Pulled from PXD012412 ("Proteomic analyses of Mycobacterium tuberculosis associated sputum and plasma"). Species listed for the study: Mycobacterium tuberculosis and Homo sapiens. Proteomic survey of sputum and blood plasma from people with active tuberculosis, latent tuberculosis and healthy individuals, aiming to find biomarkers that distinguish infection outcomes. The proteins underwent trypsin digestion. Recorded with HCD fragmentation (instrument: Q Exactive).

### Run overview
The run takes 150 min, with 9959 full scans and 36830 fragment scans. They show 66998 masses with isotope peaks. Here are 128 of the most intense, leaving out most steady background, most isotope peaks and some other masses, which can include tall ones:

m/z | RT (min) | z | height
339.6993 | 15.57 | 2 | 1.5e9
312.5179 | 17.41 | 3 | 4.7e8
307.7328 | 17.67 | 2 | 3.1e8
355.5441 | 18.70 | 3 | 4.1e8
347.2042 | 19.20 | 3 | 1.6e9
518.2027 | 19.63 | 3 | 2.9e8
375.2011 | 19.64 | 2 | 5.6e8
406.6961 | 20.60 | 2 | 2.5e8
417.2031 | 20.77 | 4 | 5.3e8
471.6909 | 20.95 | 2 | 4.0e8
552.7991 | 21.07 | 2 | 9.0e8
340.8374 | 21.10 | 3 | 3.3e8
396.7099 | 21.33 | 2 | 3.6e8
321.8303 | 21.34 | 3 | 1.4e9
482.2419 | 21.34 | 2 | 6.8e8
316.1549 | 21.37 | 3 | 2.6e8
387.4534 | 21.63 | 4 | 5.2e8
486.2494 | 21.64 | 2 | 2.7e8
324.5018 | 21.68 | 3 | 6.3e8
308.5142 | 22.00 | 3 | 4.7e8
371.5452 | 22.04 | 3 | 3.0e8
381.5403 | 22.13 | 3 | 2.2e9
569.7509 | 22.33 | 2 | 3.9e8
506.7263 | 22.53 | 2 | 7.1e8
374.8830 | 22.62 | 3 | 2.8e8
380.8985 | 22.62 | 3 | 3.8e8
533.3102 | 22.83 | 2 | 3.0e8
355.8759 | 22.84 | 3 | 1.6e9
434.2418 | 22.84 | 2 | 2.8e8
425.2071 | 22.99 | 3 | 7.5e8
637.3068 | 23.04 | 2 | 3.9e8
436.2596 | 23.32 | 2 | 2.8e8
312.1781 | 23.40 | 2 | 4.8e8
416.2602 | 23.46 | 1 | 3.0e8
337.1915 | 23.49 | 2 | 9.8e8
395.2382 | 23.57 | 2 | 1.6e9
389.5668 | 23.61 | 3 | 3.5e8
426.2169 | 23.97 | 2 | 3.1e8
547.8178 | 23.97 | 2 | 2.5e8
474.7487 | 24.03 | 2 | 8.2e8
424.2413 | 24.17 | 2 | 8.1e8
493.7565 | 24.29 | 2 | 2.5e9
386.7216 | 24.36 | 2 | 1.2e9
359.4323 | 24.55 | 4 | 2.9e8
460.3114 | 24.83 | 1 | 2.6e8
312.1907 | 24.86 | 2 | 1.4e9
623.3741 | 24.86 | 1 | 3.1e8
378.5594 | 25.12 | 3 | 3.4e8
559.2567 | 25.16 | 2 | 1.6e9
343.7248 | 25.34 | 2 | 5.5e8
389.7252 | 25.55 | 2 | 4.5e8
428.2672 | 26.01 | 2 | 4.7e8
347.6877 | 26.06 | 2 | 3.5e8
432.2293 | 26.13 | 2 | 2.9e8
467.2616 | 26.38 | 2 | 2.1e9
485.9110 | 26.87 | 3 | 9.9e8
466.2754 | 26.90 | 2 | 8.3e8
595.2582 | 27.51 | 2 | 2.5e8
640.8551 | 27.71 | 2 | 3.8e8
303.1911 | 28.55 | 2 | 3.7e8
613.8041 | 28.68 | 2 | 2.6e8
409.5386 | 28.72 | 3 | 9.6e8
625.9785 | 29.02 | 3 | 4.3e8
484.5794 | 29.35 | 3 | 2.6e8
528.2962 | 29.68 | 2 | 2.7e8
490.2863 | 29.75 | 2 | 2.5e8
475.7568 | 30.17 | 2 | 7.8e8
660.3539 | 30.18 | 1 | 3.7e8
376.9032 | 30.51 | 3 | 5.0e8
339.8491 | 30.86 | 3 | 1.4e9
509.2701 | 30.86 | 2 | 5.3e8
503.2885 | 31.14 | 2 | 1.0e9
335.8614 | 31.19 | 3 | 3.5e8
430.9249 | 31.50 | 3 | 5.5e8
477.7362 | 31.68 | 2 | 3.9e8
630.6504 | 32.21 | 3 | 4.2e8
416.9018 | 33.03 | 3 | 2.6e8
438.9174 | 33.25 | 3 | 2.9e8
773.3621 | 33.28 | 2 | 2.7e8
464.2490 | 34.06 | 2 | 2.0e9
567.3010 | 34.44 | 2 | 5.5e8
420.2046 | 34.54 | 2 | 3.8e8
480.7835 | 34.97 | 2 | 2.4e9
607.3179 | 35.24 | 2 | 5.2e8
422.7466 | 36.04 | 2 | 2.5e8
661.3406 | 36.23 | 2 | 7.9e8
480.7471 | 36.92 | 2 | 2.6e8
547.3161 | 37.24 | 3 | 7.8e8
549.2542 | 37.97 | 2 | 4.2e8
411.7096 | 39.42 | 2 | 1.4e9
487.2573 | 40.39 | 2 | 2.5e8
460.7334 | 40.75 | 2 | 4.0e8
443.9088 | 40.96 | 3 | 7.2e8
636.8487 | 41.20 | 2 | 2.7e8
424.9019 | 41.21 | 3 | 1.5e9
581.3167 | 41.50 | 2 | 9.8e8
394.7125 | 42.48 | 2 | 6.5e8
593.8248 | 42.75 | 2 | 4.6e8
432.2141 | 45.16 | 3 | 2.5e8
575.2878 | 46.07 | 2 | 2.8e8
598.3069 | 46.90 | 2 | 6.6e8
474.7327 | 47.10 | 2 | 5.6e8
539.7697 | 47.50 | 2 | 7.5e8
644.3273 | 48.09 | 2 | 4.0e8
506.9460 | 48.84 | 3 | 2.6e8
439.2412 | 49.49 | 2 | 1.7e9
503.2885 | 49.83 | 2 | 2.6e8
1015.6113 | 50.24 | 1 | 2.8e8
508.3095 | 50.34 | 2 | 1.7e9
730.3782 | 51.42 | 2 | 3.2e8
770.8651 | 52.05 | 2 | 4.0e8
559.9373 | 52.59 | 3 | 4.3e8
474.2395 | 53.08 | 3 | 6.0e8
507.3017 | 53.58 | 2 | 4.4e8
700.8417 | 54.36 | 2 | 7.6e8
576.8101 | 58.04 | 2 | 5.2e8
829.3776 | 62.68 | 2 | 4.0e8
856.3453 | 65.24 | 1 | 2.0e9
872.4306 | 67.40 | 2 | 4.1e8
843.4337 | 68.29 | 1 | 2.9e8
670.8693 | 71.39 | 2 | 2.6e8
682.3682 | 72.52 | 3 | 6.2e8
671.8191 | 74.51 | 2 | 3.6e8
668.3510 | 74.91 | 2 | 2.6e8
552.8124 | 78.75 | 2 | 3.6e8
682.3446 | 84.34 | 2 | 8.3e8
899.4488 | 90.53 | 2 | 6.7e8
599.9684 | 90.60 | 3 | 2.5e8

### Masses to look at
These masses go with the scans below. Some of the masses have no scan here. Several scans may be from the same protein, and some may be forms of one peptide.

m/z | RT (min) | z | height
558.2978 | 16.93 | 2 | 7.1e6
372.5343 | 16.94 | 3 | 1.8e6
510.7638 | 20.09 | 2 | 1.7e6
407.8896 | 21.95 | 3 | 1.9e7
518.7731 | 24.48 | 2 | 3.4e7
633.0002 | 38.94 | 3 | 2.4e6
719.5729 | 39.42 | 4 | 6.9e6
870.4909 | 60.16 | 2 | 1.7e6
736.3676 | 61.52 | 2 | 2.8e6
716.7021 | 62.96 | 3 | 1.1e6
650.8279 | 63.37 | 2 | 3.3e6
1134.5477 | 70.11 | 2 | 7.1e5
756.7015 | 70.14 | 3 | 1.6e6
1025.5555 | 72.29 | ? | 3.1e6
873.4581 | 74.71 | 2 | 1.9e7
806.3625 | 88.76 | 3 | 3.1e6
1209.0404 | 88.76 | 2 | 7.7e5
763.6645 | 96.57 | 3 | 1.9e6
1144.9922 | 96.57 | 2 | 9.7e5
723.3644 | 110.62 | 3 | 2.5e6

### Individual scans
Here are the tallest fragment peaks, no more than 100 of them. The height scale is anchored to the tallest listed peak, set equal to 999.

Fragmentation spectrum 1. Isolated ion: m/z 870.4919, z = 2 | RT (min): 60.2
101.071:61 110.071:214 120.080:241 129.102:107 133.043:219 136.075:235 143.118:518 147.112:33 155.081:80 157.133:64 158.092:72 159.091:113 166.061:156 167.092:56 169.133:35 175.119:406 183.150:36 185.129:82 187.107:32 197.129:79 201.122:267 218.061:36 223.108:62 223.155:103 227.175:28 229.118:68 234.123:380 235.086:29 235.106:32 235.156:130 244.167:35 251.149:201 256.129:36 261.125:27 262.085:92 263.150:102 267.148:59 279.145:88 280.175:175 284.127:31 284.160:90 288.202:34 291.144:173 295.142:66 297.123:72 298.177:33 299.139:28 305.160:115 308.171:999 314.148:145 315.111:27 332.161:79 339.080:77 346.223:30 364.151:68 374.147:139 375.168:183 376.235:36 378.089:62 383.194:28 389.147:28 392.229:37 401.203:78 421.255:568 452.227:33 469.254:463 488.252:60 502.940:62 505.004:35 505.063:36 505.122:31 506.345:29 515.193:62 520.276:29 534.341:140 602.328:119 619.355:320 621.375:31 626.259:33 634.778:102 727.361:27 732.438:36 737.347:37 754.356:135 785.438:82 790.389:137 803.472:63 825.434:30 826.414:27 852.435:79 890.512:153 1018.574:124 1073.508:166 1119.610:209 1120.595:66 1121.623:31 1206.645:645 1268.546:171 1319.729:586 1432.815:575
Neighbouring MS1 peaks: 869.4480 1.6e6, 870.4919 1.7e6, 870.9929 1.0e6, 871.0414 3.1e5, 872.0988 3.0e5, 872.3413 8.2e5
Hits:
1. (cam)-IHLISTQSAIPYALR, probability 0.75
2. IH(cam)LISTQSAIPYALR, probability 0.10
Too few site-determining ions to place the modification firmly.
From: Fibrinogen gamma chain (FGG, P02679)
Fragment matches (top candidate): {"308.17": "b2", "1206.65": "y11", "1319.73": "y12", "1432.82": "y13", "421.26": "b3", "143.12": "a1", "469.25": "b8^2+", "175.12": "y1", "619.36": "y5", "201.12": "internal IS", "136.08": "imm(Y)", "110.07": "imm(H)", "1119.61": "y10", "251.15": "internal HL", "280.18": "a2", "890.51": "y8", "534.34": "b4", "1018.57": "y9", "602.33": "y5-NH3", "223.16": "internal HL-CO", "185.13": "internal AI", "785.44": "y14^2+", "332.16": "internal PYA", "158.09": "y1-NH3", "157.13": "internal AI-CO", "803.47": "y7", "101.07": "imm(Q)", "732.44": "y6", "288.20": "y2", "235.11": "internal YA", "1121.62": "b10", "621.38": "b5", "506.35": "a4", "227.18": "internal LI", "261.13": "internal PY"}

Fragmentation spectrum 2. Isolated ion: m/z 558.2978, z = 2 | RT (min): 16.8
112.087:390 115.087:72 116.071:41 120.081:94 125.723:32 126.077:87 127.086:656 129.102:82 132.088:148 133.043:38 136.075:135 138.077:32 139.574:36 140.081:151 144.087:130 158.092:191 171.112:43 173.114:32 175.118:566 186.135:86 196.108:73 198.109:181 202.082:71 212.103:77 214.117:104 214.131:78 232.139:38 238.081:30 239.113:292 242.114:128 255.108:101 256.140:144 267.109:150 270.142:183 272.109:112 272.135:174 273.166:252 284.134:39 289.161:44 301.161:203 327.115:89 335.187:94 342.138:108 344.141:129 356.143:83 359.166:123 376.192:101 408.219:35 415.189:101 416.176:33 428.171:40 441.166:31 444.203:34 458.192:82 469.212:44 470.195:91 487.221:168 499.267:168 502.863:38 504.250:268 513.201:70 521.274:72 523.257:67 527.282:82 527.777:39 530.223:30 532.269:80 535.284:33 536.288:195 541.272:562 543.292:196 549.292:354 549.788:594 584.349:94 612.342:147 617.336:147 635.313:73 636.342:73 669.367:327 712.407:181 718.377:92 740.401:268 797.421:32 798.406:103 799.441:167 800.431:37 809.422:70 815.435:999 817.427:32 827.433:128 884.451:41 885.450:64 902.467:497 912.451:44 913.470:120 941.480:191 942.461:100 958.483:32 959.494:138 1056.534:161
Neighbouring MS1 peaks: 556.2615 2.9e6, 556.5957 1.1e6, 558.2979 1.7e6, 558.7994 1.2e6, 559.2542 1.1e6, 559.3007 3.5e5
Hits:
1. GRLLDANSGGR, probability 0.98
From: RNA-binding motif protein, X-linked-like-3 (RBMXL3, Q8N7X1)
Fragment matches: {"549.79": "parent-NH3^2+", "175.12": "y1", "902.47": "y9", "112.09": "imm(R-NH3)", "549.29": "parent-H2O^2+", "740.40": "b7", "941.48": "b10", "158.09": "y1-NH3", "712.41": "a7", "272.14": "y3-NH3", "799.44": "a8", "827.43": "b8", "359.17": "y4-NH3", "376.19": "y4", "186.14": "a2", "214.13": "b2", "521.27": "y10-NH3^2+", "202.08": "internal SGG", "809.42": "b8-H2O", "885.45": "y9-NH3", "289.16": "y3", "884.45": "b9", "232.14": "y2"}

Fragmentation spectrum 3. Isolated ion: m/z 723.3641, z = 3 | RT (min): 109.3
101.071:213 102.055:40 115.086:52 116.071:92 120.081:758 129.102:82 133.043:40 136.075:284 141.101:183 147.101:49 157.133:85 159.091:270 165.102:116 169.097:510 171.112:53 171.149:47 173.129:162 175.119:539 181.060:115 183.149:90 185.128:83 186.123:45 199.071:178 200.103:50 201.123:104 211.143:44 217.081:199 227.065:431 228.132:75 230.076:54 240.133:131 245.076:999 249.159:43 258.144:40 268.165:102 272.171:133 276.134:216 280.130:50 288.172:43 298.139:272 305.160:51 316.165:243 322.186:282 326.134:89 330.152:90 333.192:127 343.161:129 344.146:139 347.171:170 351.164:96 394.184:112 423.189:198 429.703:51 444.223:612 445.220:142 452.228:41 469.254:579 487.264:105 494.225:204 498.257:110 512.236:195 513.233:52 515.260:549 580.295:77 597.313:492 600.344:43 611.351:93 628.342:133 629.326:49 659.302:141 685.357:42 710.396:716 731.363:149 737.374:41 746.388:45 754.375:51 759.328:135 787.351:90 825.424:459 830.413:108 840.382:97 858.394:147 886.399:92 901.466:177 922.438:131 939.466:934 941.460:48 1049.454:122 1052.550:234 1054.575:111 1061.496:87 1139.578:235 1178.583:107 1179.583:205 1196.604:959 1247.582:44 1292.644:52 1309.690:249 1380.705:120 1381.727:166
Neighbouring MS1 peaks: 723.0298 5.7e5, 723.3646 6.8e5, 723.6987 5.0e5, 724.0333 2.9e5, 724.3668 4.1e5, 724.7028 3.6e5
Hits: unidentified

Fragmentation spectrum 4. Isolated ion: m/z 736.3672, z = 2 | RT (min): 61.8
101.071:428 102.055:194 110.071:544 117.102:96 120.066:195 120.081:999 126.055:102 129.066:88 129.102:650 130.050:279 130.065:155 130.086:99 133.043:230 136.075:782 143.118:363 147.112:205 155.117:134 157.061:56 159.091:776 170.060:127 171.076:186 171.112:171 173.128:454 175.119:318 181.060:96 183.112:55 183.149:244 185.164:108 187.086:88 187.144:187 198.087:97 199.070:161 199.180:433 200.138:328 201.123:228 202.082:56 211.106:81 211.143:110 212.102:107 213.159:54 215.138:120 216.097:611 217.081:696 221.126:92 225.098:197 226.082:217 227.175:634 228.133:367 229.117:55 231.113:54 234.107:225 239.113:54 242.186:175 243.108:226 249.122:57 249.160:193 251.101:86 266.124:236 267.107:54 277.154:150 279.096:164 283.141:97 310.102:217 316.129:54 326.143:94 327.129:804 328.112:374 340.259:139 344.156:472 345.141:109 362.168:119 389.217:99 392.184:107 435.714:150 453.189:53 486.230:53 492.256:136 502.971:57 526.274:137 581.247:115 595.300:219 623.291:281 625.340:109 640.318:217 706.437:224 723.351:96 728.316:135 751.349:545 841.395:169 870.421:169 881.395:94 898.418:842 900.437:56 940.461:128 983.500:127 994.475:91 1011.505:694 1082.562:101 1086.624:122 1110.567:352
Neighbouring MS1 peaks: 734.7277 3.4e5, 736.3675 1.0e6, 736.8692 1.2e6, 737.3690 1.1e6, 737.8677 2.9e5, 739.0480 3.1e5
Hits:
1. GIWEHQFLVQNT, probability 0.99
From: Serpin B10 (SERPINB10, P48595)
Fragment matches: {"120.08": "imm(F)", "898.42": "b7", "159.09": "imm(W)", "217.08": "y2-NH3", "1011.51": "b8", "216.10": "y2-H2O", "751.35": "b6", "110.07": "imm(H)", "344.16": "y3-H2O", "101.07": "imm(Q)", "143.12": "a2", "1110.57": "b9", "623.29": "b5", "234.11": "y2", "595.30": "a5", "120.07": "y1", "102.06": "y1-H2O", "171.11": "b2", "870.42": "a7", "526.27": "internal HQFL", "983.50": "a8", "362.17": "y3", "581.25": "internal WEHQ", "345.14": "y3-NH3", "389.22": "internal QFL", "723.35": "a6", "881.40": "b7-NH3", "994.48": "b8-NH3", "453.19": "internal WEH", "486.23": "b4"}

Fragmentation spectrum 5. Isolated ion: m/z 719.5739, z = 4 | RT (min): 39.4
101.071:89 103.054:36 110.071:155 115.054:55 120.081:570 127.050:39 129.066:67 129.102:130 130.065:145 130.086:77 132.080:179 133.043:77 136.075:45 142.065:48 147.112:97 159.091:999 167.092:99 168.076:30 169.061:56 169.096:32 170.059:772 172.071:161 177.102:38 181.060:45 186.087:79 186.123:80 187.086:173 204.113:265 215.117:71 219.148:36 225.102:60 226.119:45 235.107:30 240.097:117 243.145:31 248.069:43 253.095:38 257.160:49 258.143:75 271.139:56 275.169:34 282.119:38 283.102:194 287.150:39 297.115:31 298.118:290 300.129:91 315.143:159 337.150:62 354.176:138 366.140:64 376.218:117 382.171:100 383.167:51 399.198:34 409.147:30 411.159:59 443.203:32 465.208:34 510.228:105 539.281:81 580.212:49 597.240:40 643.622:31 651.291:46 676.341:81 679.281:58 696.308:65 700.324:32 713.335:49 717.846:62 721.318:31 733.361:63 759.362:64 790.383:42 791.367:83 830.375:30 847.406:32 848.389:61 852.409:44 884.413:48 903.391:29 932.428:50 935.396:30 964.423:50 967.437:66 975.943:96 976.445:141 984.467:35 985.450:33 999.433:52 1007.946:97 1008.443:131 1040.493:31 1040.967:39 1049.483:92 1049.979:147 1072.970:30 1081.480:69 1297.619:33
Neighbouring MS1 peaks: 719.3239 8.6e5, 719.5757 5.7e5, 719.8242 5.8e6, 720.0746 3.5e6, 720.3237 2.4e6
Hits:
1. WQEGNVFSC(cam)SVM(ox)HEALHNH(cam)YTQK, probability 0.25
2. WQEGNVFSC(cam)SVM(ox)HEALH(cam)NHYTQK, probability 0.10
Too few site-determining ions to place the modification firmly.
From: Immunoglobulin heavy constant gamma 4 (IGHG4, P01861), if the peptide is right
Fragment matches (top candidate): {"159.09": "imm(W)", "120.08": "imm(F)", "298.12": "b2-NH3", "315.14": "b2", "110.07": "imm(H)", "1049.98": "y17-CH4SO^2+ 13C", "976.45": "y16-CH4SO^2+ 13C", "1008.44": "y16^2+ 13C", "129.10": "y1-H2O", "376.22": "y3", "147.11": "y1", "1007.95": "y16^2+", "975.94": "y16-CH4SO^2+", "1049.48": "y17-CH4SO^2+", "101.07": "imm(Q)", "791.37": "y12^2+", "539.28": "y4", "130.09": "y1-NH3", "133.04": "imm(C(cam))", "258.14": "y2-NH3", "1081.48": "y17^2+", "967.44": "y7-NH3", "696.31": "b6-H2O", "759.36": "y12-CH4SO^2+", "733.36": "y5", "717.85": "y11^2+", "271.14": "internal GNV", "999.43": "y16-NH3^2+", "964.42": "y15^2+", "932.43": "y15-CH4SO^2+", "257.16": "y2-H2O", "884.41": "y14^2+", "136.08": "imm(Y)", "852.41": "y14-CH4SO^2+", "597.24": "b5-H2O", "287.15": "a2", "984.47": "y7", "275.17": "y2", "1297.62": "y10", "847.41": "y6", "721.32": "y17^3+", "1072.97": "y17-NH3^2+", "830.38": "y6-NH3"}

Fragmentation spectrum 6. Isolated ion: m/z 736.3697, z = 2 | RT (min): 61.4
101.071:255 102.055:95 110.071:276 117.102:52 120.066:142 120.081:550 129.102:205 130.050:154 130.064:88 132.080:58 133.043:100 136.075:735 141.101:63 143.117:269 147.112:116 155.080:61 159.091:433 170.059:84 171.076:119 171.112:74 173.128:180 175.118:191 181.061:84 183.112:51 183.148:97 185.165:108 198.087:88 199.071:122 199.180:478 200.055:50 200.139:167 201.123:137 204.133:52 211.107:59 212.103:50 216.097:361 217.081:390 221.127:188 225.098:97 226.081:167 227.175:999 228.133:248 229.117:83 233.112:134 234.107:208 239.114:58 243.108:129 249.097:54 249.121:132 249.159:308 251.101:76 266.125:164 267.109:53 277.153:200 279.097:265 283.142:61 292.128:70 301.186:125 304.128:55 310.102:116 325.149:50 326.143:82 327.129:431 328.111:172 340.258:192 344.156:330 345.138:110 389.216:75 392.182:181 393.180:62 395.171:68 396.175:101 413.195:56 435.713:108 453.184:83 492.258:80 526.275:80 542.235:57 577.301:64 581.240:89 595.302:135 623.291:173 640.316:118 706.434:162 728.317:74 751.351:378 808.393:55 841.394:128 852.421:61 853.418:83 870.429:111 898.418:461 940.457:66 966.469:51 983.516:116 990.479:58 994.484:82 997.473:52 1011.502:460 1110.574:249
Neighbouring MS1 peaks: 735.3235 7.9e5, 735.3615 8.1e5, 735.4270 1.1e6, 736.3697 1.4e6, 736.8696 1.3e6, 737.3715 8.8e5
The same precursor as scan 4 and at about the same time. Shared peaks include scan 4's b2, b5, b6, b7, b8, b9, y1 and y2.
Hits:
1. GIWEHQFLVQNT, probability 0.99
From: Serpin B10 (SERPINB10, P48595)
Fragment matches: {"120.08": "imm(F)", "898.42": "b7", "1011.50": "b8", "159.09": "imm(W)", "217.08": "y2-NH3", "751.35": "b6", "216.10": "y2-H2O", "344.16": "y3-H2O", "110.07": "imm(H)", "143.12": "a2", "101.07": "imm(Q)", "1110.57": "b9", "234.11": "y2", "623.29": "b5", "120.07": "y1", "870.43": "a7", "345.14": "y3-NH3", "102.06": "y1-H2O", "453.18": "internal WEH", "994.48": "b8-NH3", "526.28": "internal HQFL", "389.22": "internal QFL", "171.11": "b2", "542.24": "internal EHQF", "413.20": "internal HQF"}

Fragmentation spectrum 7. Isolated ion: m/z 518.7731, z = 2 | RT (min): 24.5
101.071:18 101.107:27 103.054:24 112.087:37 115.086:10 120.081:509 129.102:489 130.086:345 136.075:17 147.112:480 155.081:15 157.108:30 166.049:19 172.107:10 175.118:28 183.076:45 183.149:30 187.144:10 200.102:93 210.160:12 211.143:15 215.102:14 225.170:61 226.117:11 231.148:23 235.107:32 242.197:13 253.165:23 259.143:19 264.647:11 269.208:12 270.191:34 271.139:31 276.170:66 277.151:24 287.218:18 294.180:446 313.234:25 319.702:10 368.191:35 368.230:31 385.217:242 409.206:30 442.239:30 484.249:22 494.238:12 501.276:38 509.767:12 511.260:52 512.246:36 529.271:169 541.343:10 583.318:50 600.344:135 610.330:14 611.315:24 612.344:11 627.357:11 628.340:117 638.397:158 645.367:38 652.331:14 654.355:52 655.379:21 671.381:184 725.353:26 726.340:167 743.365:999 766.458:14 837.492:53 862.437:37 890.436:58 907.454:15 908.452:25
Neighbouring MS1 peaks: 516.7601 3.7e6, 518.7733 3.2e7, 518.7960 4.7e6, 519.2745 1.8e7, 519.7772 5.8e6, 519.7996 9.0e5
Hits:
1. RLDGSVDFK, probability 0.99
From: Fibrinogen gamma chain (FGG, P02679)
Fragment matches: {"743.37": "b7", "120.08": "imm(F)", "129.10": "y1-H2O", "147.11": "y1", "294.18": "y2", "130.09": "y1-NH3", "385.22": "b3", "529.27": "b5", "726.34": "b7-NH3", "600.34": "a6", "628.34": "b6", "276.17": "y2-H2O", "890.44": "b8", "511.26": "b5-H2O", "501.28": "a5", "862.44": "a8", "112.09": "imm(R-NH3)", "512.25": "b5-NH3", "368.19": "b3-NH3", "270.19": "b2", "442.24": "b4", "409.21": "y3", "101.11": "imm(K)", "725.35": "b7-H2O", "277.15": "y2-NH3", "611.32": "b6-NH3", "253.17": "b2-NH3", "215.10": "internal VD", "652.33": "y6", "610.33": "b6-H2O", "242.20": "a2", "509.77": "parent-H2O^2+"}

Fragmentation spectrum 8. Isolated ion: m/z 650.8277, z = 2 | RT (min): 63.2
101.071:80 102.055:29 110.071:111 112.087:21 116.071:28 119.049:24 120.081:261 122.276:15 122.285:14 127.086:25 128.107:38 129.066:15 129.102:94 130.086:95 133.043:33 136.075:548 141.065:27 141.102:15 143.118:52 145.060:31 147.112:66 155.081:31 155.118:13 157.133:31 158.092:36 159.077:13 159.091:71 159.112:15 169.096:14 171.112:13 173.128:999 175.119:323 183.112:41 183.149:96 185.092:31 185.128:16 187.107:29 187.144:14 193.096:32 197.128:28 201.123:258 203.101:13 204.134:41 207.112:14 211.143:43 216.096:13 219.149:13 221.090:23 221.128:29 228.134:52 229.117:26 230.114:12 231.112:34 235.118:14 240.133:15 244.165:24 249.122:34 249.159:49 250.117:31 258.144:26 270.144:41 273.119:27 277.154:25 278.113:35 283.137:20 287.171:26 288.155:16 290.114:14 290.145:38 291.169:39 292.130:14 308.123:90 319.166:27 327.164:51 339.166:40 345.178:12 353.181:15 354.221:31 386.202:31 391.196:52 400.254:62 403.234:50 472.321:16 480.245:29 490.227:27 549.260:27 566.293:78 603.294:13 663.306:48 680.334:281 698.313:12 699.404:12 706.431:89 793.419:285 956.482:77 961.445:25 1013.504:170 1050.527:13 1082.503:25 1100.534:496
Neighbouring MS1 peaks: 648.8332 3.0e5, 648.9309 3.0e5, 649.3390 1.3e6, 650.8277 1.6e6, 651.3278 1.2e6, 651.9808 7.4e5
Hits:
1. SLSGYINYLDR, probability 0.99
From: WD repeat-containing protein 1 (WDR1, O75083)
Fragment matches: {"173.13": "a2", "136.08": "imm(Y)", "1100.53": "y9", "175.12": "y1", "793.42": "y6", "680.33": "y5", "201.12": "b2", "1013.50": "y8", "308.12": "internal SGY", "566.29": "y4", "956.48": "y7", "391.20": "internal YIN", "228.13": "internal IN", "327.16": "b4-H2O", "403.23": "y3", "249.16": "internal YI-CO", "663.31": "y5-NH3", "270.14": "b3-H2O", "183.11": "b2-H2O", "290.15": "y2", "158.09": "y1-NH3", "278.11": "internal NY", "193.10": "internal GY-CO", "145.06": "internal SG", "386.20": "y3-NH3", "250.12": "internal NY-CO", "549.26": "y4-NH3", "490.23": "b5-H2O", "273.12": "y2-NH3", "258.14": "internal LSG", "229.12": "internal LD", "277.15": "internal YI", "221.09": "internal GY", "112.09": "imm(R-NH3)", "288.16": "b3", "240.13": "internal LSG-H2O", "290.11": "internal SGY-H2O", "345.18": "b4"}

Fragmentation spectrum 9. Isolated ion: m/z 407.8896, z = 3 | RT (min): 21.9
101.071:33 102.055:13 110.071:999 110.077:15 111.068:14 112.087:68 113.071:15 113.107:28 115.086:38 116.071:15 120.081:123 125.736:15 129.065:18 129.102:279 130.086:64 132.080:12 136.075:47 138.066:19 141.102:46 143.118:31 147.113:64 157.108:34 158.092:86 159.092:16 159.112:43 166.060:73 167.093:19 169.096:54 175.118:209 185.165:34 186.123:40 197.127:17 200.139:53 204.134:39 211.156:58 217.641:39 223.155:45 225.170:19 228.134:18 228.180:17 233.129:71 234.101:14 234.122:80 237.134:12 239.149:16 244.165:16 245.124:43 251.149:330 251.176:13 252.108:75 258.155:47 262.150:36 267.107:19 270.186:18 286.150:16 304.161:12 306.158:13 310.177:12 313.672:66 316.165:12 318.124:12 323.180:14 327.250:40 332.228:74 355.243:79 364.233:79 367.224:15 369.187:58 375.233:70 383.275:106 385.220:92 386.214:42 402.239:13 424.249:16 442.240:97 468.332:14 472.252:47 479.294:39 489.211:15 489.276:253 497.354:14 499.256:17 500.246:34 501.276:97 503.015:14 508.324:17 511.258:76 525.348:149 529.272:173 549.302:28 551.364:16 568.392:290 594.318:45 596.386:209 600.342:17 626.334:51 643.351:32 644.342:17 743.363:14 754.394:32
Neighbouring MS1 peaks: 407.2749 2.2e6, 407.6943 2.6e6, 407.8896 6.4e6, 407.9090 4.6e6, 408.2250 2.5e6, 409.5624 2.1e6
Hits:
1. RLDGSVDFK(cam)K, probability 0.40
From: Fibrinogen gamma chain (FGG, P02679), if the peptide is right
Fragment matches: {"129.10": "y1-H2O", "529.27": "b5", "120.08": "imm(F)", "442.24": "b4", "501.28": "a5", "385.22": "b3", "511.26": "b5-H2O", "332.23": "y2", "112.09": "imm(R-NH3)", "130.09": "y1-NH3", "147.11": "y1", "594.32": "y4", "479.29": "y3", "743.36": "b7", "306.16": "b6-NH3^2+"}

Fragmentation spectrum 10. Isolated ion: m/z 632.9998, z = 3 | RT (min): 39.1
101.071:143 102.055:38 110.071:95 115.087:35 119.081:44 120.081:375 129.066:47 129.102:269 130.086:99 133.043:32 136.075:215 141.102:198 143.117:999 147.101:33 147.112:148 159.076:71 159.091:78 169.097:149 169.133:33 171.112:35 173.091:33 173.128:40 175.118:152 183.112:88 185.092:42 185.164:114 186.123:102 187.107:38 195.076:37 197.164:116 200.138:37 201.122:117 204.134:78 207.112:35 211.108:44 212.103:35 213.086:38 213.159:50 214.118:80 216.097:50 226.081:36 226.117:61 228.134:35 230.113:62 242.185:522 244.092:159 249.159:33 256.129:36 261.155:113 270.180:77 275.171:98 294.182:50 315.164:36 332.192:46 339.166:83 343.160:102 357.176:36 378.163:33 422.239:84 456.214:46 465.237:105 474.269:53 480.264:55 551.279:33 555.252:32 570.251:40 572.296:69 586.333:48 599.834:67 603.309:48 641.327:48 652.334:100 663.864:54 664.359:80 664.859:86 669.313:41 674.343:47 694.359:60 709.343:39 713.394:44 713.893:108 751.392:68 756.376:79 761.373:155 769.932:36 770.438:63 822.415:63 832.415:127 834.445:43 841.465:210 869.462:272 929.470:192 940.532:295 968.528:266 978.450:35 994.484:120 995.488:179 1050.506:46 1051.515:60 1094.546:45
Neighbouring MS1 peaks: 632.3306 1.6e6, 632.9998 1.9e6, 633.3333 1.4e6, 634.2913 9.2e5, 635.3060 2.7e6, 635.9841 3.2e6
Hits:
1. TQWRPSLVPASAENVNK, probability 0.99
From: Inter-alpha-trypsin inhibitor heavy chain H4 (ITIH4, Q14624)
Fragment matches: {"940.53": "a8", "869.46": "b7", "129.10": "y1-H2O", "968.53": "b8", "841.47": "a7", "929.47": "y9", "761.37": "y7", "147.11": "y1", "101.07": "imm(Q)", "832.42": "y8", "261.16": "y2", "465.24": "y9^2+", "343.16": "internal ENV", "130.09": "y1-NH3", "756.38": "b6", "159.09": "imm(W)", "572.30": "b4", "230.11": "b2", "474.27": "y4", "603.31": "y5", "674.34": "y6", "834.45": "y15^2+", "570.25": "internal PASAEN", "102.06": "imm(E)", "213.09": "b2-NH3", "256.13": "internal PAS", "212.10": "b2-H2O"}

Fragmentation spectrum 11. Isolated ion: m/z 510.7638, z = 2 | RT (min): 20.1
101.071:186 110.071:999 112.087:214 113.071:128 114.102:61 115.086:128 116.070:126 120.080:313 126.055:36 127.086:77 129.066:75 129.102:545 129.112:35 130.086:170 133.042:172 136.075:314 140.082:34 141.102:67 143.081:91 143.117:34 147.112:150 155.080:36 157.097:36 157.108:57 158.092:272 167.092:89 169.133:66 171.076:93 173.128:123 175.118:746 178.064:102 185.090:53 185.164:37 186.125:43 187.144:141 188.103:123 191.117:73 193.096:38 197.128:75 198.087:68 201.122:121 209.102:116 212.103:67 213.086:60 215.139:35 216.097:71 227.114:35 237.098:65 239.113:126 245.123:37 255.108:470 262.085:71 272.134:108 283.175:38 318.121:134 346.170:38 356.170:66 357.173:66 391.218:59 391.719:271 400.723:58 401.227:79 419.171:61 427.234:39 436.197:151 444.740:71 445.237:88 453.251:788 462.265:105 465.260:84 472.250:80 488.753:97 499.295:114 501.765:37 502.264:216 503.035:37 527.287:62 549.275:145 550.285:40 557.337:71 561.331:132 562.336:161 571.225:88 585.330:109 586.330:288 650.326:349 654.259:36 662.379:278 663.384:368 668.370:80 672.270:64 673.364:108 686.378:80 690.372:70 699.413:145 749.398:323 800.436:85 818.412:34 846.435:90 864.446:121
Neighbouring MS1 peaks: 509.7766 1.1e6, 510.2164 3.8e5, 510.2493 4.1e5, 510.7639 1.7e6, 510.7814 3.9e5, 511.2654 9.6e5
Hits:
1. DRVTITC(cam)R, probability 0.99
From: Immunoglobulin kappa light chain (P0DOX7) (or a close relative)
Fragment matches: {"453.25": "y7^2+", "175.12": "y1", "255.11": "b2-NH3", "650.33": "y5", "749.40": "y6", "158.09": "y1-NH3", "112.09": "imm(R-NH3)", "133.04": "imm(C(cam))", "436.20": "y3", "549.28": "y4", "318.12": "y2-NH3", "585.33": "b5", "272.13": "b2", "668.37": "b6-H2O", "472.25": "b4", "686.38": "b6", "444.74": "y7-NH3^2+", "557.34": "a5", "419.17": "y3-NH3", "157.11": "y1-H2O", "501.77": "parent-H2O^2+", "129.11": "imm(R)"}

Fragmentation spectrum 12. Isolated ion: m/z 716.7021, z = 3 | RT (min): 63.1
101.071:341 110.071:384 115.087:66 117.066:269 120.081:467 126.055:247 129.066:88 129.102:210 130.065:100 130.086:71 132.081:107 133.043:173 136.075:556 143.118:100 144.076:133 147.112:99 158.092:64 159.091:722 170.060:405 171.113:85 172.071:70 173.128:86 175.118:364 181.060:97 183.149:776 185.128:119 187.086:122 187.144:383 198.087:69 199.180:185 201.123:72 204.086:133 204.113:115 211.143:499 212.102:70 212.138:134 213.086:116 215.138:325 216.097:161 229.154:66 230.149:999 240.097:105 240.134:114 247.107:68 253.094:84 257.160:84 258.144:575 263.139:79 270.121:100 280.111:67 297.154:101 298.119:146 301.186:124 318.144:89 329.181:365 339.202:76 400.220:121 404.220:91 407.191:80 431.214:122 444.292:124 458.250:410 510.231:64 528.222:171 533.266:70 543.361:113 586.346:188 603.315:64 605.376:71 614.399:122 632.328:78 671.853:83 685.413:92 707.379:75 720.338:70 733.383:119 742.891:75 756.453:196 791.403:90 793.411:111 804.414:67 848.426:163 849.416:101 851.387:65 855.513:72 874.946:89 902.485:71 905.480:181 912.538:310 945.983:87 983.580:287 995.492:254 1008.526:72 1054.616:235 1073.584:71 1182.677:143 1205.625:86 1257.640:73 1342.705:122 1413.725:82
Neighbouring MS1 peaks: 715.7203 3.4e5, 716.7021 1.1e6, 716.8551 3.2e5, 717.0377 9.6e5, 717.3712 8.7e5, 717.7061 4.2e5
Hits:
1. (cam)-SLAAYTAAC(cam)QAAGVAVKPWR, probability 0.75
From: IgGFc-binding protein (FCGBP, Q9Y6R7), if the peptide is right
Fragment matches: {"230.15": "a2", "159.09": "imm(W)", "258.14": "b2", "136.08": "imm(Y)", "458.25": "y3", "329.18": "b3", "175.12": "y1", "101.07": "imm(Q)", "912.54": "y8", "983.58": "y9", "117.07": "a1", "1054.62": "y10", "756.45": "y6", "586.35": "y4", "133.04": "imm(C(cam))", "1182.68": "y11", "301.19": "a3", "1342.71": "y12", "400.22": "b4", "185.13": "internal LA", "240.13": "b2-H2O", "793.41": "y15^2+", "143.12": "internal VA-CO", "685.41": "y5", "874.95": "y16^2+", "129.07": "internal AG", "945.98": "y18^2+", "171.11": "internal VA", "671.85": "y12^2+", "1413.73": "y13", "407.19": "internal AAYT", "742.89": "y14^2+", "707.38": "y13^2+", "855.51": "y7", "158.09": "y1-NH3"}

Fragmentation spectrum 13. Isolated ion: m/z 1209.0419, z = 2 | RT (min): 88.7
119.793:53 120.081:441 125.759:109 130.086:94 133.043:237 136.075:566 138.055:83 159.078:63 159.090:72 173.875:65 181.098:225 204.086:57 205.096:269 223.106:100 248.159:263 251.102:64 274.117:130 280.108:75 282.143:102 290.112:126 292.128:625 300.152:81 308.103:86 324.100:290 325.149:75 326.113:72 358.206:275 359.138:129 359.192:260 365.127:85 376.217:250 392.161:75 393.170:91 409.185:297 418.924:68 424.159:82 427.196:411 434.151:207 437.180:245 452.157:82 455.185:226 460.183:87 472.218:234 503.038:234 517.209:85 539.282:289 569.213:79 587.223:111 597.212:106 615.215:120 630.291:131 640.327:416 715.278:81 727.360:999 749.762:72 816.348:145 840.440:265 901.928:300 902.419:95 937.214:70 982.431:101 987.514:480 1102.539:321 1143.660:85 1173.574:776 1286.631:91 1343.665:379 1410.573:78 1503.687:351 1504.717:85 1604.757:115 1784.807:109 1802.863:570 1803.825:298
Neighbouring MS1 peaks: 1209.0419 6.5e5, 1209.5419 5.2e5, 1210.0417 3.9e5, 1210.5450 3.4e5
Hits:
1. FGSYC(cam)PTTC(cam)GIADFLSTYQTK, probability 0.99
From: Fibrinogen gamma chain (FGG, P02679)
Fragment matches: {"727.36": "y6", "1173.57": "y10", "292.13": "b3", "1802.86": "y16", "136.08": "imm(Y)", "987.51": "y8", "120.08": "imm(F)", "640.33": "y5", "427.20": "a4", "1343.67": "y12", "1503.69": "y13", "1102.54": "y9", "901.93": "y16^2+", "324.10": "internal YC(cam)", "539.28": "y4", "358.21": "y3-H2O", "205.10": "b2", "840.44": "y7", "248.16": "y2", "359.19": "y3-NH3", "376.22": "y3", "437.18": "b4-H2O", "133.04": "imm(C(cam))", "455.19": "b4", "630.29": "internal PTTC(cam)GI", "274.12": "b3-H2O", "359.14": "internal C(cam)PT", "615.22": "b5", "1604.76": "y14", "587.22": "a5", "597.21": "b5-H2O", "282.14": "internal PTT-H2O", "223.11": "internal SY-CO", "130.09": "y1-NH3", "460.18": "internal C(cam)PTT", "517.21": "internal PTTC(cam)G", "300.15": "internal PTT", "251.10": "internal SY"}

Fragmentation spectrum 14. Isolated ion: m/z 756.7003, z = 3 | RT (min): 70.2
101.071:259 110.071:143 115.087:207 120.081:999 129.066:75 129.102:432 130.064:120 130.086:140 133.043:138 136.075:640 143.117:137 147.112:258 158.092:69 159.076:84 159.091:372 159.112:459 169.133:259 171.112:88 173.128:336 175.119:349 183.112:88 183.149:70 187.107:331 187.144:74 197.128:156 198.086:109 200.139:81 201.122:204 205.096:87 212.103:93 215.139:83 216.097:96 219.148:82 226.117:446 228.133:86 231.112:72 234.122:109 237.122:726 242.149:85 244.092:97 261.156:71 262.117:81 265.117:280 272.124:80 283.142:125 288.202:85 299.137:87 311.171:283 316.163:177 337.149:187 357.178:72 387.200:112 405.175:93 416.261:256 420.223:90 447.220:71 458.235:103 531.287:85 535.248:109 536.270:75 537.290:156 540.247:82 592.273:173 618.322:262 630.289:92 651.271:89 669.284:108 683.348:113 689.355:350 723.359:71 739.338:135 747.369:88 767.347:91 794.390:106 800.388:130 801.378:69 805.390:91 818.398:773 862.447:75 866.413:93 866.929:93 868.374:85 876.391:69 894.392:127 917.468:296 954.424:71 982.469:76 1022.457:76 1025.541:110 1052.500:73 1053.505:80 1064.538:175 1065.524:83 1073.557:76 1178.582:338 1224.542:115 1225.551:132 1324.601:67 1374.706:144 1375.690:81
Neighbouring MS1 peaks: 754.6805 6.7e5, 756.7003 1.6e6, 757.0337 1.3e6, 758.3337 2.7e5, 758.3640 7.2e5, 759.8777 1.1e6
Hits:
1. TYFGAEPQPVNFVEASDQIR, probability 0.99
From: Serpin B10 (SERPINB10, P48595)
Fragment matches: {"120.08": "imm(F)", "818.40": "y7", "237.12": "a2", "136.08": "imm(Y)", "689.36": "y6", "175.12": "y1", "1178.58": "y10", "917.47": "y8", "311.17": "internal PVN", "265.12": "b2", "618.32": "y5", "101.07": "imm(Q)", "416.26": "y3", "1064.54": "y9", "1374.71": "y12", "800.39": "y7-H2O", "894.39": "b8", "683.35": "internal PQPVNF", "669.28": "b6", "405.18": "internal FGAE", "651.27": "b6-H2O", "288.20": "y2", "531.29": "y4", "540.25": "b5", "357.18": "internal DQI", "447.22": "internal FVEA", "876.39": "b8-H2O", "158.09": "y1-NH3", "801.38": "y7-NH3"}

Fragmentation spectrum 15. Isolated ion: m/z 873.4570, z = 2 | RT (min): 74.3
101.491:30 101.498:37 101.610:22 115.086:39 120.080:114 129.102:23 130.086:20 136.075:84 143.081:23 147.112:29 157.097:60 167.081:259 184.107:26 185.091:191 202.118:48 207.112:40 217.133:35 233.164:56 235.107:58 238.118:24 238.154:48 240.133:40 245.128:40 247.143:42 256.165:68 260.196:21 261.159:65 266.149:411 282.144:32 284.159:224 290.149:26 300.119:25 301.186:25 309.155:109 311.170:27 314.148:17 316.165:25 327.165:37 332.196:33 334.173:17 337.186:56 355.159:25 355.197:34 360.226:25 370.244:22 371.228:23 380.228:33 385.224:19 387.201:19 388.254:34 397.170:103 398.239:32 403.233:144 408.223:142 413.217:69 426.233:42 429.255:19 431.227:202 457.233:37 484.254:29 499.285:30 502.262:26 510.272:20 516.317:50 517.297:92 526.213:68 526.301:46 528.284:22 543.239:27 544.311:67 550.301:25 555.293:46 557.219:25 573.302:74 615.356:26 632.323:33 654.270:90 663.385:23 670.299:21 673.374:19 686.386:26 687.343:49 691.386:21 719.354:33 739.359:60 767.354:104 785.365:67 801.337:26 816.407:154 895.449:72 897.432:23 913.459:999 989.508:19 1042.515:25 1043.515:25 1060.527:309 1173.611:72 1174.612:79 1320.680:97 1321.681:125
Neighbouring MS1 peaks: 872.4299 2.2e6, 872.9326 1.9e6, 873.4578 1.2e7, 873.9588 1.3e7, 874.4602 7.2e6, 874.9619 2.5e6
Hits:
1. AAPSVFIFPPSDEQLK, probability 0.99
From: Immunoglobulin kappa light chain (P0DOX7) (or a close relative)
Fragment matches: {"913.46": "y8", "266.15": "internal PSV-H2O", "1060.53": "y9", "167.08": "internal PS-H2O", "284.16": "internal PSV", "431.23": "internal PSVF", "185.09": "internal PS", "816.41": "y7", "408.22": "b5-H2O", "1321.68": "y11 13C", "120.08": "imm(F)", "309.16": "b4-H2O", "397.17": "internal PPSD", "1320.68": "y11", "517.30": "y4", "654.27": "internal PPSDEQ", "1174.61": "y10 13C", "573.30": "b6", "895.45": "y8-H2O", "1173.61": "y10", "526.21": "internal PPSDE", "544.31": "internal PSVFI", "261.16": "internal FI", "157.10": "internal PS-CO", "233.16": "internal FI-CO", "555.29": "b6-H2O", "426.23": "b5", "247.14": "internal VF", "240.13": "b3", "245.13": "internal FP", "115.09": "a2", "457.23": "y8^2+", "327.17": "b4", "217.13": "internal FP-CO", "388.25": "y3", "355.20": "internal APSV", "632.32": "y5", "719.35": "y6", "282.14": "internal PPS", "398.24": "a5", "499.29": "y4-H2O", "147.11": "y1", "686.39": "b7", "300.12": "internal PSD", "360.23": "internal VFI", "1043.52": "y9-H2O 13C", "557.22": "internal PSDEQ", "316.17": "internal SVF-H2O", "1042.52": "y9-H2O", "143.08": "b2", "371.23": "y3-NH3", "129.10": "y1-H2O", "370.24": "y3-H2O", "260.20": "y2", "670.30": "internal PSDEQL", "130.09": "y1-NH3", "334.17": "internal SVF"}

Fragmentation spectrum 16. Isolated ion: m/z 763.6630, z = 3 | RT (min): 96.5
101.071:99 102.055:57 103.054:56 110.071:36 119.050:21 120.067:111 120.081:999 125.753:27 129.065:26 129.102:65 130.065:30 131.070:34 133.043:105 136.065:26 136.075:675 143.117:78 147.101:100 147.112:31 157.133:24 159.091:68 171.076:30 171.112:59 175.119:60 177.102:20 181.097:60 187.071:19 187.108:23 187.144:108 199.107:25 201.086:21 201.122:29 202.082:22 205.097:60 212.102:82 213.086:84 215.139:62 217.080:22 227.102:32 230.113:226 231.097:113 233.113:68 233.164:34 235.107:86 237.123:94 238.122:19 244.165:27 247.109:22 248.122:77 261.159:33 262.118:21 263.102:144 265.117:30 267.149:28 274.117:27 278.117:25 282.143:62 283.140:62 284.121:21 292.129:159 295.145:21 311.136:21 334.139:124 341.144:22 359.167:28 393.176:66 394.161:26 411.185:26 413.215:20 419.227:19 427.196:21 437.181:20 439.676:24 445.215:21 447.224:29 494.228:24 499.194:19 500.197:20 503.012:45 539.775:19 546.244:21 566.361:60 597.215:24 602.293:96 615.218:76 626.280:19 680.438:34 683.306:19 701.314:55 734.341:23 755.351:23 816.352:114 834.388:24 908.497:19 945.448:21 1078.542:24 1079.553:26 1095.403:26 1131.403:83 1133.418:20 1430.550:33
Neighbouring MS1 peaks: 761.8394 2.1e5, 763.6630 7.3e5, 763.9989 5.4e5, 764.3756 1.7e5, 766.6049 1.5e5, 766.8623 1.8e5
Against scan 13, this peptide measures about 128.10 Da lighter. The peaks in common include scan 13's b2, b3 and b5. Moved by the same mass: that scan's y3 to 248.12 (y2 here), y4 to 411.19 (y3 here).
Hits:
1. FGSYC(cam)PTTC(cam)GIADFLSTYQT, probability 0.90
From: Fibrinogen gamma chain (FGG, P02679)
Fragment matches: {"120.08": "imm(F)", "136.08": "imm(Y)", "230.11": "y2-H2O", "292.13": "b3", "263.10": "internal DF", "334.14": "internal ADF", "231.10": "y2-NH3", "120.07": "y1", "133.04": "imm(C(cam))", "101.07": "imm(Q)", "237.12": "internal TY-CO", "235.11": "internal DF-CO", "1131.40": "b10", "143.12": "internal GI-CO", "248.12": "y2", "615.22": "b5", "393.18": "y3-H2O", "181.10": "internal PT-H2O", "205.10": "b2", "171.11": "internal GI", "102.06": "y1-H2O", "233.16": "internal FL-CO", "1430.55": "b13", "261.16": "internal FL", "265.12": "internal TY", "447.22": "internal IADF", "201.12": "internal LS", "274.12": "b3-H2O", "394.16": "y3-NH3", "411.19": "y3", "199.11": "internal PT", "494.23": "y4-H2O", "597.22": "b5-H2O", "437.18": "b4-H2O", "177.10": "a2", "187.07": "internal AD"}

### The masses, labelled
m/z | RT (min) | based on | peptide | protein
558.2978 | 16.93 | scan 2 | GRLLDANSGGR | RBMXL3
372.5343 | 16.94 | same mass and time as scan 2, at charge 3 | GRLLDANSGGR | RBMXL3
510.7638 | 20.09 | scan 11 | DRVTITC(cam)R | Immunoglobulin kappa light chain (P0DOX7) (or a close relative)
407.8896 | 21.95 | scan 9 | RLDGSVDFK(cam)K (only a guess) | FGG, if the peptide is right
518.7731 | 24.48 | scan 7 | RLDGSVDFK | FGG
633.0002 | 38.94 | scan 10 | TQWRPSLVPASAENVNK | ITIH4
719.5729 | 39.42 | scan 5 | WQEGNVFSC(cam)SVM(ox)HEALHNH(cam)YTQK (only a guess) | IGHG4, if the peptide is right
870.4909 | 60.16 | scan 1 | (cam)-IHLISTQSAIPYALR (site uncertain) | FGG
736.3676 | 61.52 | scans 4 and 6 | GIWEHQFLVQNT | SERPINB10
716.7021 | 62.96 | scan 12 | (cam)-SLAAYTAAC(cam)QAAGVAVKPWR (uncertain) | FCGBP, if the peptide is right
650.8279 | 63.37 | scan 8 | SLSGYINYLDR | WDR1
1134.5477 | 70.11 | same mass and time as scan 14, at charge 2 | TYFGAEPQPVNFVEASDQIR | SERPINB10
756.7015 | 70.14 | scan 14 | TYFGAEPQPVNFVEASDQIR | SERPINB10
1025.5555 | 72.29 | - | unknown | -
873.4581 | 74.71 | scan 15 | AAPSVFIFPPSDEQLK | Immunoglobulin kappa light chain (P0DOX7) (or a close relative)
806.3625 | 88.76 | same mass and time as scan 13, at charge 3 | FGSYC(cam)PTTC(cam)GIADFLSTYQTK | FGG
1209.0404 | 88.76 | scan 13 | FGSYC(cam)PTTC(cam)GIADFLSTYQTK | FGG
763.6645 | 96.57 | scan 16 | FGSYC(cam)PTTC(cam)GIADFLSTYQT | FGG
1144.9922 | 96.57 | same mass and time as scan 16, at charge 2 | FGSYC(cam)PTTC(cam)GIADFLSTYQT | FGG
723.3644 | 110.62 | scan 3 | unknown | -

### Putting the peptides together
- Scans 1, 7, 13 and 16: 4 peptides of Fibrinogen gamma chain (FGG, P02679). These scans cover residues 41-61, 223-231 and 259-273 of its 453 residues. Scan 9 may belong here too.
- Scans 4, 6 and 14: 2 peptides of Serpin B10 (SERPINB10, P48595). These scans cover residues 132-151 and 191-202 of its 397 residues.
- Scans 11 and 15: 2 peptides of Immunoglobulin kappa light chain (P0DOX7). These scans cover residues 17-24 and 111-126 of its 214 residues. Each could also come from a close relative.